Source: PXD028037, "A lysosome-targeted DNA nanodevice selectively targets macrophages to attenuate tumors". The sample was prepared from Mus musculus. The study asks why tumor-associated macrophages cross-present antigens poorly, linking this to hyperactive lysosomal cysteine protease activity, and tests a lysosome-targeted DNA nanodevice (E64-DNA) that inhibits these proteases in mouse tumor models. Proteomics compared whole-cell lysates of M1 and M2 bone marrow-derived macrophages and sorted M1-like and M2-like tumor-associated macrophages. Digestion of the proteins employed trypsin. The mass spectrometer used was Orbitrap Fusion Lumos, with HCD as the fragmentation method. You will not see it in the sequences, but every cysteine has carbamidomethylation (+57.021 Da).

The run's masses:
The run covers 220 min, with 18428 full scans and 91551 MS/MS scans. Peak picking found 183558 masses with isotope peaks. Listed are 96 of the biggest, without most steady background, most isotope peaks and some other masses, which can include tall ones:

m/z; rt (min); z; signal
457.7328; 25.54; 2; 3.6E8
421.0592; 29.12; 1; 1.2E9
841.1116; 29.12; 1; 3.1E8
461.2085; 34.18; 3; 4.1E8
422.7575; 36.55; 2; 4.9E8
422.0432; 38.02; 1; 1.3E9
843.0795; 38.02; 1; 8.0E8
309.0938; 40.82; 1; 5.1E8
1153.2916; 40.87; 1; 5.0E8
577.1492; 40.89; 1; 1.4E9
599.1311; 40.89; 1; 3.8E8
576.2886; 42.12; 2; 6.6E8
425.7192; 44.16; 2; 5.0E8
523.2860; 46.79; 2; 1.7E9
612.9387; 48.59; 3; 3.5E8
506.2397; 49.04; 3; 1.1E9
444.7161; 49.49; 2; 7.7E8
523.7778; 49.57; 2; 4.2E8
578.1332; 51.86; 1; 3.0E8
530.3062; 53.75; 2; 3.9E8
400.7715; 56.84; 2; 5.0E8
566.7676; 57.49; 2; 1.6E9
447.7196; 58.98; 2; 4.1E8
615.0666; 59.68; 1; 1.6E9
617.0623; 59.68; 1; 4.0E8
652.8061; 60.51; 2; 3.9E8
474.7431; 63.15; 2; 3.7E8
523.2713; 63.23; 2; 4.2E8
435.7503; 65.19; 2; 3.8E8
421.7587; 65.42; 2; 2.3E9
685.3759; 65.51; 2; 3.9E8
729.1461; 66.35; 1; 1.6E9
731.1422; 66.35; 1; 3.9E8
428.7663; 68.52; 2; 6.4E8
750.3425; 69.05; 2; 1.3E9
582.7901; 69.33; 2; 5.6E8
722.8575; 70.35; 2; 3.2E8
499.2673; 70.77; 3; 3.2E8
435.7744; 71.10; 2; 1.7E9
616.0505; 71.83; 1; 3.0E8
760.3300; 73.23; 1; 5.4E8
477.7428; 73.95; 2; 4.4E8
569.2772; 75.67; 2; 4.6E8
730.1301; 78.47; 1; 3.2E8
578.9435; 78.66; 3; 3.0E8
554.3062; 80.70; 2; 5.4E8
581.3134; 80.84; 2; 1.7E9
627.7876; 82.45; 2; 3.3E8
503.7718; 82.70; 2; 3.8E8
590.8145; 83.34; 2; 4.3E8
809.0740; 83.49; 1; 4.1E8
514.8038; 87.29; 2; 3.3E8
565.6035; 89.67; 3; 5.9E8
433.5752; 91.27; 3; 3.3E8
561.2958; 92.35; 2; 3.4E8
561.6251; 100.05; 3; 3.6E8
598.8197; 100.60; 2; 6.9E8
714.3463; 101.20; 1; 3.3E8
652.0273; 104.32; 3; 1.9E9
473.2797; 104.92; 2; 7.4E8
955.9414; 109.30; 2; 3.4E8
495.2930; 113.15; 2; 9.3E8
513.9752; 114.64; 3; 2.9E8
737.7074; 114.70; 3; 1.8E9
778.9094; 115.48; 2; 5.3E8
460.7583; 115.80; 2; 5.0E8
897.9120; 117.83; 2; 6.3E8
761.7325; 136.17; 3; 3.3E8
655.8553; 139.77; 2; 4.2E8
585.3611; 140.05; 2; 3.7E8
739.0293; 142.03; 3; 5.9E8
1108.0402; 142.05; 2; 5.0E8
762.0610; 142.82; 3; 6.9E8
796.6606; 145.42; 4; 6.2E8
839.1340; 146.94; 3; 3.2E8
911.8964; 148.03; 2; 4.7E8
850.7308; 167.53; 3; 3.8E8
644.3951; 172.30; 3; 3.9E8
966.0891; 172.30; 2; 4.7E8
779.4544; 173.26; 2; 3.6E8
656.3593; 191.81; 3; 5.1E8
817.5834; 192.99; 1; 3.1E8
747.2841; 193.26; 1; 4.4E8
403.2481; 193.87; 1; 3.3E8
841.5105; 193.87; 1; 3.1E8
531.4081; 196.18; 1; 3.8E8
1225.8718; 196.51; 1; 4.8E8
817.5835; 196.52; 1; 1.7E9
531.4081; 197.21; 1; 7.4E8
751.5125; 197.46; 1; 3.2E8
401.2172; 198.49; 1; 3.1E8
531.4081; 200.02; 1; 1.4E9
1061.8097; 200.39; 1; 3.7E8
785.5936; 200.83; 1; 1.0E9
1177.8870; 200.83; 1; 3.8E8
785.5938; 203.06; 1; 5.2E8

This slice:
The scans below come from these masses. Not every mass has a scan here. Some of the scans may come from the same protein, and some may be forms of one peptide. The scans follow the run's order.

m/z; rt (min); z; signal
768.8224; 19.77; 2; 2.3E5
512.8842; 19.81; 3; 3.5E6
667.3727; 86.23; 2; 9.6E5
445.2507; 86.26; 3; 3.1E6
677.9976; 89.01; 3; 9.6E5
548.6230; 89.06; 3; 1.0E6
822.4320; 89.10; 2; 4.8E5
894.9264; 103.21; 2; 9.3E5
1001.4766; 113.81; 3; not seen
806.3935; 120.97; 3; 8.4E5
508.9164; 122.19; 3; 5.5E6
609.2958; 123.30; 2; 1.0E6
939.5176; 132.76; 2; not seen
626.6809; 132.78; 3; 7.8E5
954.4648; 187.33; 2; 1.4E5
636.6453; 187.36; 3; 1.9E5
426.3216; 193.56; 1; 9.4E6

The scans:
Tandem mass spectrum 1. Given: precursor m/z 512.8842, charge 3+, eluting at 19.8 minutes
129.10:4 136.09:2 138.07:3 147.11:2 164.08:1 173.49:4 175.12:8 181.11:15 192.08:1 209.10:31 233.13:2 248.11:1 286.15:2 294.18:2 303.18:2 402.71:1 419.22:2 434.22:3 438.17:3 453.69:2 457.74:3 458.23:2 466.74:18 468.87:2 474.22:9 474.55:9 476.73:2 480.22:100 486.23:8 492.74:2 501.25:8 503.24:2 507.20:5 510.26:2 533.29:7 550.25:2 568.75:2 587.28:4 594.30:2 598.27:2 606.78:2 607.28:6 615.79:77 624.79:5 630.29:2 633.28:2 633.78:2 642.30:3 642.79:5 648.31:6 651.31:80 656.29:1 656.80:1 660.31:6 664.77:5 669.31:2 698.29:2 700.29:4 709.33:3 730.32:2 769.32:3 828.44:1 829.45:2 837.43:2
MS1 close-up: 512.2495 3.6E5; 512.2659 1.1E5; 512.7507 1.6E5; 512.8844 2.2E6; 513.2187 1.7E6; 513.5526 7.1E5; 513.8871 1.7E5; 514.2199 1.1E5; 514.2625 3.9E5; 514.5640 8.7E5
Best match: HAGGDS(+79.97)QRDVMQR
Confidence in the match: 0.98
Other candidates: -
Source protein: N-acetylgalactosaminyltransferase 7 (Galnt7, Q80VA0)
Fragment assignments:
m/z 175.12: y1
m/z 303.18: y2
m/z 434.22: y3
m/z 533.29: y4
m/z 648.31: y5
m/z 402.71: y6^2
m/z 466.74: y7^2
m/z 664.77: y11^2
m/z 700.29: y12^2
m/z 209.10: b2
m/z 438.17: b5
m/z 286.15: y2-NH3
m/z 457.74: y7-H2O^2
m/z 458.23: y7-NH3^2
m/z 501.25: y8-H3PO4^2
m/z 587.28: y10-H3PO4^2
m/z 615.79: y11-H3PO4^2
m/z 651.31: y12-H3PO4^2
m/z 248.11: b3-H2O
m/z 507.20: b6-H3PO4
m/z 453.69: b9-H3PO4^2
m/z 568.75: b11-H3PO4^2
m/z 181.11: a2
m/z 480.22: precursor-H3PO4^3

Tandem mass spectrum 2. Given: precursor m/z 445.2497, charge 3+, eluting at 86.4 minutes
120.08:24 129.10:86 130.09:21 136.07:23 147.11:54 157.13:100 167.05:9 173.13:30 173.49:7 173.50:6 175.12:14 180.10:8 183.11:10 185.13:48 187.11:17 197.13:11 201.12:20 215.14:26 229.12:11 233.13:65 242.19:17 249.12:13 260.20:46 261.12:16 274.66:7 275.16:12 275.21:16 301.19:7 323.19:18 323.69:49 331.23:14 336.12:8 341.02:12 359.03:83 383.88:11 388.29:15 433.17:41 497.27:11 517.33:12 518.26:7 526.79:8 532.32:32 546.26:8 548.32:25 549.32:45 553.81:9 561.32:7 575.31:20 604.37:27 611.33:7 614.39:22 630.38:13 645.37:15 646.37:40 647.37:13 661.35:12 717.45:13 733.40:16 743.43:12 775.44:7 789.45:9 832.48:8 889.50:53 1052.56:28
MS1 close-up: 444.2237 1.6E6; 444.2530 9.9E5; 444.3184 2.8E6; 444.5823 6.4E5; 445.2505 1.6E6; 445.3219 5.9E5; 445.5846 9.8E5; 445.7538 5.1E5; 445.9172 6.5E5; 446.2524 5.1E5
Best match: ALPYGDISELKK
Confidence in the match: 0.99
Other candidates: -
Source protein: N-acetylgalactosaminyltransferase 7 (Galnt7, Q80VA0)
Fragment assignments:
m/z 147.11: y1
m/z 275.21: y2
m/z 388.29: y3
m/z 517.33: y4
m/z 604.37: y5
m/z 717.45: y6
m/z 832.48: y7
m/z 889.50: y8
m/z 1052.56: y9
m/z 526.79: y9^2
m/z 575.31: y10^2
m/z 383.88: y10^3
m/z 185.13: b2
m/z 129.10: y1-H2O
m/z 130.09: y1-NH3
m/z 157.13: a2
m/z 336.12: internal YGD
m/z 433.17: internal PYGD
m/z 546.26: internal PYGDI
m/z 136.07: Imm-Y

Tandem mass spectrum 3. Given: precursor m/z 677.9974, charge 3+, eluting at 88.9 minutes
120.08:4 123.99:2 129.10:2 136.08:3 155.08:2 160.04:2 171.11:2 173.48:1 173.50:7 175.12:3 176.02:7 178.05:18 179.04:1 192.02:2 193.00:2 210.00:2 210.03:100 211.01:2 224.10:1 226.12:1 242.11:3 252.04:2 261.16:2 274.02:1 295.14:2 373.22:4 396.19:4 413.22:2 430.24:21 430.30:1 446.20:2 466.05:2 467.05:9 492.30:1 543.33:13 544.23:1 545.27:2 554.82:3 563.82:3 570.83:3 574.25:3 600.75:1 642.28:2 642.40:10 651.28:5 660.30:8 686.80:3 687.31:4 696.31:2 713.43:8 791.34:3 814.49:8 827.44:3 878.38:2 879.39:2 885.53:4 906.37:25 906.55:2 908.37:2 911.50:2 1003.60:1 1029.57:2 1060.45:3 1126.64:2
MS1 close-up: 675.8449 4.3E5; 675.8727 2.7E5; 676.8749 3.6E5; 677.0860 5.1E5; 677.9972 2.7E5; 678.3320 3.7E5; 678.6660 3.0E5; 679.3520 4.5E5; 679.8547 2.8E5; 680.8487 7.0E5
Best match: SRSDVDMDPGSATAVLGPTR
Confidence in the match: 0.99
Other candidates: -
Source protein: Isoform 5 of Rho guanine nucleotide exchange factor 1 (Arhgef1, Q61210-5) (or a close relative)
Fragment assignments:
m/z 175.12: y1
m/z 373.22: y3
m/z 430.24: y4
m/z 543.33: y5
m/z 642.40: y6
m/z 713.43: y7
m/z 814.49: y8
m/z 885.53: y9
m/z 1029.57: y11
m/z 1126.64: y12
m/z 563.82: y12^2
m/z 446.20: b4
m/z 545.27: b5
m/z 660.30: b6
m/z 791.34: b7
m/z 906.37: b8
m/z 1060.45: b10
m/z 574.25: b11^2
m/z 413.22: y4-NH3
m/z 554.82: y12-H2O^2
m/z 642.28: b6-H2O
m/z 600.75: b12-H2O^2
m/z 651.28: b13-H2O^2
m/z 686.80: b14-H2O^2
m/z 878.38: a8
m/z 224.10: internal PGS-H2O
m/z 242.11: internal PGS
m/z 687.31: b14-H2O^2 13C
m/z 879.39: a8 13C

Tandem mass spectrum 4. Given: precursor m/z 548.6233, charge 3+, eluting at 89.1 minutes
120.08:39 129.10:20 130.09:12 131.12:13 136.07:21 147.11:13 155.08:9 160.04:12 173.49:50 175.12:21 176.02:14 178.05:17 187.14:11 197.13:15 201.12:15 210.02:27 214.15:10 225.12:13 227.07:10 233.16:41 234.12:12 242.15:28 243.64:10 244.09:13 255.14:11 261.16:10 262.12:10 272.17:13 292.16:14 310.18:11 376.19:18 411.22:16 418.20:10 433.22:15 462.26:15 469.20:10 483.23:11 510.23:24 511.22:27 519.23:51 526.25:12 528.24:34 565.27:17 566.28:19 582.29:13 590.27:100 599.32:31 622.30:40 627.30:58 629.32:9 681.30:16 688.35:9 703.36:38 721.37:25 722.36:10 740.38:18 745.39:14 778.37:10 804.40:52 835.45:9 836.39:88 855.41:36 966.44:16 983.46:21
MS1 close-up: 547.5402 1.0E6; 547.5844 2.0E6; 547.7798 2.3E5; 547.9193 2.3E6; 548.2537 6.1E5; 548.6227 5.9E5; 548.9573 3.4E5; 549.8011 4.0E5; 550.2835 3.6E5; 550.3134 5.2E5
Best match: LQQSAALQTLASCPR
Confidence in the match: 0.99
Other candidates: -
Source protein: Geranylgeranyl transferase type-2 subunit alpha (Rabggta, Q9JHK4)
Fragment assignments:
m/z 175.12: y1
m/z 272.17: y2
m/z 519.23: y4
m/z 590.27: y5
m/z 703.36: y6
m/z 804.40: y7
m/z 242.15: b2
m/z 599.32: b6
m/z 255.14: y2-NH3
m/z 629.32: y12-NH3^2
m/z 225.12: b2-NH3
m/z 582.29: b6-NH3
m/z 214.15: a2

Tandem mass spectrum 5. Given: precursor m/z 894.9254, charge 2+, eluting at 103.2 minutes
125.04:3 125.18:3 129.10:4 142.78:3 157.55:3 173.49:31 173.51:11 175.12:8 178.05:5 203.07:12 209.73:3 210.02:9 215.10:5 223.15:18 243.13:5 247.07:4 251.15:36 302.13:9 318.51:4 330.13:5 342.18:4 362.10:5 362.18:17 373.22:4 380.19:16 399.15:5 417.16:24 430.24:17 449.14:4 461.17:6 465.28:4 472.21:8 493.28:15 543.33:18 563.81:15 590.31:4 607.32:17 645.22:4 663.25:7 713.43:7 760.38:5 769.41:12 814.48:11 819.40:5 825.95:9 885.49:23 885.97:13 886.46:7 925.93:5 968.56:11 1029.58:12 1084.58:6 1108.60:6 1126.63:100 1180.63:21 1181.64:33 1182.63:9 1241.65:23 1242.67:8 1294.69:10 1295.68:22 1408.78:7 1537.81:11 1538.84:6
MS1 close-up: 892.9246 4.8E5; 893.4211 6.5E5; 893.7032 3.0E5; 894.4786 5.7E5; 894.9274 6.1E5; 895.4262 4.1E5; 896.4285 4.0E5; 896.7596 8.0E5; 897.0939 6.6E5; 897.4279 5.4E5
Against scan 3, the neutral mass is about 243.13 Da lighter. Shared peaks include that scan's y3, y4, y5, y7, y8, y11, y12 and y12^2. Shifted by that mass: scan 3's b4 to 203.07 (b2 here), b5 to 302.13 (b3 here), b6 to 417.16 (b4 here).
Best match: SDVDMDPGSATAVLGPTR
Confidence in the match: 0.99
Other candidates: -
Source protein: Isoform 5 of Rho guanine nucleotide exchange factor 1 (Arhgef1, Q61210-5) (or a close relative)
Fragment assignments:
m/z 175.12: y1
m/z 373.22: y3
m/z 430.24: y4
m/z 543.33: y5
m/z 713.43: y7
m/z 814.48: y8
m/z 1029.58: y11
m/z 1126.63: y12
m/z 563.81: y12^2
m/z 1241.65: y13
m/z 203.07: b2
m/z 302.13: b3
m/z 417.16: b4
m/z 1108.60: y12-H2O
m/z 399.15: b4-H2O
m/z 645.22: b6-H2O
m/z 330.13: internal DVD
m/z 362.10: internal DMD
m/z 461.17: internal DVDM
Likely co-fragmented peptide: HLEINPDHSIIETLR (2+), giving b2 251.15, b3 380.19, b4 493.28, b5 607.32, b7 819.40, y8 968.56, y10 1180.63

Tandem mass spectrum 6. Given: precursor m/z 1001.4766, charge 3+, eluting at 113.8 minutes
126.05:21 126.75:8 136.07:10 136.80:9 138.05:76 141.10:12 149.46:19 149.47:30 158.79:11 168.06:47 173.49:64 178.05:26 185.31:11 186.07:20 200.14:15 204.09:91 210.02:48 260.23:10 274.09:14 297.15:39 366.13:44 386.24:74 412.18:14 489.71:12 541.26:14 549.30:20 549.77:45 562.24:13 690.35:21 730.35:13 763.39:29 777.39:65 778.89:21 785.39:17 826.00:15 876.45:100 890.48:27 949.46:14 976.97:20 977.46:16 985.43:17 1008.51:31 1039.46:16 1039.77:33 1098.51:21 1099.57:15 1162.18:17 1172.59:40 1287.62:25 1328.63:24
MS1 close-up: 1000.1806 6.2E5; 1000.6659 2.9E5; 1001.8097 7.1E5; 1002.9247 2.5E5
Best match: SFQALHTANQMVNICDPAQPETYPAAK
Confidence in the match: 0.90
Other candidates: -
Source protein: Alpha-mannosidase 2C1 (Man2c1, Q91W89)
Fragment assignments:
m/z 386.24: y4
m/z 549.30: y5
m/z 876.45: y8
m/z 1172.59: y11
m/z 1287.62: y12
m/z 785.39: b7
m/z 549.77: b10^2
m/z 1328.63: b12
m/z 200.14: y2-H2O
m/z 541.26: b10-NH3^2
m/z 297.15: internal PAQ
m/z 412.18: internal DPAQ
m/z 136.07: Imm-Y

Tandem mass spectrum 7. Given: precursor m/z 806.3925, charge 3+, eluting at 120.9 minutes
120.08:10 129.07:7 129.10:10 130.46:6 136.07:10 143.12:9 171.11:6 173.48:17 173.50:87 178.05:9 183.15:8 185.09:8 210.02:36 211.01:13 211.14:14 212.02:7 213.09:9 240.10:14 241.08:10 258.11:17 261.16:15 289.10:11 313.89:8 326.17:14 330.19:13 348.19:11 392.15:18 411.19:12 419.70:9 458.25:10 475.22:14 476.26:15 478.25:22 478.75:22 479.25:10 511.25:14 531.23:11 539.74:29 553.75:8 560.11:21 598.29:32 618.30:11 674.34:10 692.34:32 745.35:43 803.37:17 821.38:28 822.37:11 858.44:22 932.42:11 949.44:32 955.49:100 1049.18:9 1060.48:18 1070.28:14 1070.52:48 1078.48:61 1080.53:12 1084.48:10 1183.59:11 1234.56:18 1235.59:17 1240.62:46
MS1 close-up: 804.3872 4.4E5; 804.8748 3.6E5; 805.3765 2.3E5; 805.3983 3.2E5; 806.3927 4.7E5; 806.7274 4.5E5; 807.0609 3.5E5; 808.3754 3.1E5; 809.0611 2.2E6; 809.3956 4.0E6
Best match: HPLQSEEQEVGIDPLFSYSNK
Confidence in the match: 0.99
Other candidates: -
Source protein: TBC1 domain family member 5 (Tbc1d5, Q80XQ2)
Fragment assignments:
m/z 261.16: y2
m/z 348.19: y3
m/z 511.25: y4
m/z 598.29: y5
m/z 745.35: y6
m/z 858.44: y7
m/z 955.49: y8
m/z 478.25: y8^2
m/z 1070.52: y9
m/z 1183.59: y10
m/z 1240.62: y11
m/z 476.26: b4
m/z 692.34: b6
m/z 821.38: b7
m/z 411.19: b7^2
m/z 949.44: b8
m/z 475.22: b8^2
m/z 1078.48: b9
m/z 539.74: b9^2
m/z 674.34: b12^2
m/z 129.10: y1-H2O
m/z 330.19: b3-H2O
m/z 458.25: b4-H2O
m/z 803.37: b7-H2O
m/z 932.42: b8-NH3
m/z 1060.48: b9-H2O
m/z 531.23: b9-NH3^2
m/z 143.12: internal GI-CO
m/z 171.11: internal GI
m/z 185.09: internal DP-CO
m/z 211.14: internal PL
m/z 213.09: internal DP
m/z 240.10: internal EQ-H2O
m/z 258.11: internal EQ
m/z 326.17: internal IDP
m/z 120.08: Imm-F
m/z 136.07: Imm-Y
m/z 478.75: y8^2 13C

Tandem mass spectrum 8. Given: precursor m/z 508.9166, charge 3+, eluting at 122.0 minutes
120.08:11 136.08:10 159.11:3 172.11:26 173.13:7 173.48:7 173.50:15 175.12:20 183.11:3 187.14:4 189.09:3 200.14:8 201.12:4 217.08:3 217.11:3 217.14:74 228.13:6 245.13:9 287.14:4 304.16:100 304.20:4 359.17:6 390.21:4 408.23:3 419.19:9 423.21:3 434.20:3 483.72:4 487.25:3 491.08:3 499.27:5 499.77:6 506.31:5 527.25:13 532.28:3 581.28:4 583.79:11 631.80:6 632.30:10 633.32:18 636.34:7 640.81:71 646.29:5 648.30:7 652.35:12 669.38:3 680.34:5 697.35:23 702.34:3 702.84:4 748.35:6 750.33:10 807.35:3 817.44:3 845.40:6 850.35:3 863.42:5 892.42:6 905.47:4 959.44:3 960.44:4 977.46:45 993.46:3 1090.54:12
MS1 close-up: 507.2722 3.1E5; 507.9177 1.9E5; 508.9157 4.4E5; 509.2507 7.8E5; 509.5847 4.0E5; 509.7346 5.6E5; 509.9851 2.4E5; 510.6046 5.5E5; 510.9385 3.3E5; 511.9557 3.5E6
Best match: unidentified

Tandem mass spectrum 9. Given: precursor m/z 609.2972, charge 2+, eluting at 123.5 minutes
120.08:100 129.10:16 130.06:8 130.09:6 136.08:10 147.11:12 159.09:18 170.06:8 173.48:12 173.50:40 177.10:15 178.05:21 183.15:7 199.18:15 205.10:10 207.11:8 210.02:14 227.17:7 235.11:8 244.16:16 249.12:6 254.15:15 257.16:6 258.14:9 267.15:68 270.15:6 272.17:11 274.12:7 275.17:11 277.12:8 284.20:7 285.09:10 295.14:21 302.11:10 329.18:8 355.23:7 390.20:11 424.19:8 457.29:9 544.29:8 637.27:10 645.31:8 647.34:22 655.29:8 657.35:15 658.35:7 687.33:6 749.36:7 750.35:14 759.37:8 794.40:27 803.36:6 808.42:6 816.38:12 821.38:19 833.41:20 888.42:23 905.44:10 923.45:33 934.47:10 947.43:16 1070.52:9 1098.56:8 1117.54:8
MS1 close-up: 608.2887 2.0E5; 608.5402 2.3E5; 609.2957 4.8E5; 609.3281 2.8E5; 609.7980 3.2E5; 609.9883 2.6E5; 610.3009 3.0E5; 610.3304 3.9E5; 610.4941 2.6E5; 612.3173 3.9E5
Best match: FFEFGSLDQK
Confidence in the match: 0.99
Other candidates: -
Source protein: Pumilio homolog 2 (Pum2, Q80U58)
Fragment assignments:
m/z 147.11: y1
m/z 275.17: y2
m/z 390.20: y3
m/z 647.34: y6
m/z 794.40: y7
m/z 923.45: y8
m/z 1070.52: y9
m/z 295.14: b2
m/z 424.19: b3
m/z 129.10: y1-H2O
m/z 130.09: y1-NH3
m/z 257.16: y2-H2O
m/z 258.14: y2-NH3
m/z 905.44: y8-H2O
m/z 267.15: a2
m/z 120.08: Imm-F

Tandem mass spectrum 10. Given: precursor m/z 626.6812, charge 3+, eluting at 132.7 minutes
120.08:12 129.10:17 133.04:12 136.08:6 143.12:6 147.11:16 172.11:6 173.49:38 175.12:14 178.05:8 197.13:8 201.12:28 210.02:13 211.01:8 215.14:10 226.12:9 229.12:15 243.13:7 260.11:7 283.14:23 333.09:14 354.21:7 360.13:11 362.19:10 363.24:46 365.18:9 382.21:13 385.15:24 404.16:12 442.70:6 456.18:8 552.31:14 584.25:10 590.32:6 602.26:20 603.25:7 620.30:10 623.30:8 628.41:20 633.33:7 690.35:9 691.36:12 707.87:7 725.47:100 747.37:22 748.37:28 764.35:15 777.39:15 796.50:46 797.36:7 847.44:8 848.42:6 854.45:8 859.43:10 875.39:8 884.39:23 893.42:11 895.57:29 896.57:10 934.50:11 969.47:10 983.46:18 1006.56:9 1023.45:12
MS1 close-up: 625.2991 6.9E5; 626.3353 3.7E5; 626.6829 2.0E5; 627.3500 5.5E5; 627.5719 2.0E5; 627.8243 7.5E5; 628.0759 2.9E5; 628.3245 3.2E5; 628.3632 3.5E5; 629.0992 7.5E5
Best match: ELCAQPGQVVAPGALLVR
Confidence in the match: 0.90
Other candidates: -
Source protein: RNA polymerase II subunit A C-terminal domain phosphatase (Ctdp1, Q7TSG2)
Fragment assignments:
m/z 175.12: y1
m/z 628.41: y6
m/z 725.47: y7
m/z 363.24: y7^2
m/z 796.50: y8
m/z 895.57: y9
m/z 243.13: b2
m/z 602.26: b5
m/z 884.39: b8
m/z 983.46: b9
m/z 385.15: b3-H2O
m/z 584.25: b5-H2O
m/z 215.14: a2
m/z 226.12: internal APG
m/z 283.14: internal QPG
m/z 360.13: internal CAQ
m/z 382.21: internal PGQV
m/z 133.04: Imm-C(cam)

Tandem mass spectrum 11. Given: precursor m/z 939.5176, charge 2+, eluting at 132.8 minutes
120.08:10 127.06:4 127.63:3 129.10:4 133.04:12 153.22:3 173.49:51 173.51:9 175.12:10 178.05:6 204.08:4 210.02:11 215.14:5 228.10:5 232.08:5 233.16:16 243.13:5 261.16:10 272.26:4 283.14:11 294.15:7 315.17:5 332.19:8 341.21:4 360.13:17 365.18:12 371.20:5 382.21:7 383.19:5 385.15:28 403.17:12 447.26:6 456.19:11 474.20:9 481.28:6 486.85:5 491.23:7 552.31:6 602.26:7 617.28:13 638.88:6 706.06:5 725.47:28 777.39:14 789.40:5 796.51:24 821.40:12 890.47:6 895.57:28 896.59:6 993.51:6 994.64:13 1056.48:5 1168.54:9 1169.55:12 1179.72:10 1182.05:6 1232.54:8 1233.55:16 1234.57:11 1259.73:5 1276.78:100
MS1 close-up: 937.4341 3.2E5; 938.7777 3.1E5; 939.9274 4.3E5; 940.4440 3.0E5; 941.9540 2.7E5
Same neutral mass as scan 10, in a different charge state and at about the same time. Shared peaks include scan 10's b2, b5, y1, y7, y8 and y9.
Best match: ELCAQPGQVVAPGALLVR
Confidence in the match: 0.99
Other candidates: -
Source protein: RNA polymerase II subunit A C-terminal domain phosphatase (Ctdp1, Q7TSG2)
Fragment assignments:
m/z 175.12: y1
m/z 725.47: y7
m/z 796.51: y8
m/z 895.57: y9
m/z 994.64: y10
m/z 1179.72: y12
m/z 1276.78: y13
m/z 638.88: y13^2
m/z 243.13: b2
m/z 403.17: b3
m/z 474.20: b4
m/z 602.26: b5
m/z 1259.73: y13-NH3
m/z 385.15: b3-H2O
m/z 456.19: b4-H2O
m/z 215.14: a2
m/z 232.08: internal CA
m/z 283.14: internal QPG
m/z 360.13: internal CAQ
m/z 481.28: internal PGQVV
m/z 133.04: Imm-C(cam)

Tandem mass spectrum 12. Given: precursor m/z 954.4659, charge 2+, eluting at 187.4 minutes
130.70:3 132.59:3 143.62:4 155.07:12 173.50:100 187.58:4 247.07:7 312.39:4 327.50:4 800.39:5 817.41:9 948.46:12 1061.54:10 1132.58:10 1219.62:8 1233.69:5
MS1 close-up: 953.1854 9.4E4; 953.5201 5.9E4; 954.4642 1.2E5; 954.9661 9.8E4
Best match: DMLSELSAIMNEQITGR
Confidence in the match: 0.90
Other candidates: -
Source protein: Dedicator of cytokinesis protein 10 (Dock10, Q8BZN6)
Fragment assignments:
m/z 817.41: y7
m/z 948.46: y8
m/z 1061.54: y9
m/z 1132.58: y10
m/z 1219.62: y11
m/z 247.07: b2
m/z 800.39: y7-NH3

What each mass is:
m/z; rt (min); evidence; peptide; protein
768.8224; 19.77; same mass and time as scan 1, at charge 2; HAGGDS(+79.97)QRDVMQR; Galnt7
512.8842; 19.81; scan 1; HAGGDS(+79.97)QRDVMQR; Galnt7
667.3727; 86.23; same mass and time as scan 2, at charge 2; ALPYGDISELKK; Galnt7
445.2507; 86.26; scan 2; ALPYGDISELKK; Galnt7
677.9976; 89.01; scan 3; SRSDVDMDPGSATAVLGPTR; Arhgef1 (or a close relative)
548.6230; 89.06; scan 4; LQQSAALQTLASCPR; Rabggta
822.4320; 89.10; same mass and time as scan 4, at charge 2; LQQSAALQTLASCPR; Rabggta
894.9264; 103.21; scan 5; SDVDMDPGSATAVLGPTR; Arhgef1 (or a close relative)
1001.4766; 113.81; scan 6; SFQALHTANQMVNICDPAQPETYPAAK; Man2c1
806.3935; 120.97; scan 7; HPLQSEEQEVGIDPLFSYSNK; Tbc1d5
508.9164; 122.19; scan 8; not assigned; -
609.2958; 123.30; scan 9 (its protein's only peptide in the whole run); FFEFGSLDQK; Pum2 (rests on one peptide)
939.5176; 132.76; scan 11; ELCAQPGQVVAPGALLVR; Ctdp1
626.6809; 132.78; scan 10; ELCAQPGQVVAPGALLVR; Ctdp1
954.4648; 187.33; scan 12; DMLSELSAIMNEQITGR; Dock10
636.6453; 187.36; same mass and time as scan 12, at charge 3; DMLSELSAIMNEQITGR; Dock10
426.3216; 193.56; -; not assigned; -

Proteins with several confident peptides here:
- Scans 1 and 2: 2 peptides of N-acetylgalactosaminyltransferase 7 (Galnt7, Q80VA0). These scans cover residues 98-110 and 489-500 of its 657 residues.
- Scans 3 and 5: 2 peptides of Isoform 5 of Rho guanine nucleotide exchange factor 1 (Arhgef1, Q61210-5). These scans cover residues 410-429 of its 979 residues. Each could also come from a close relative.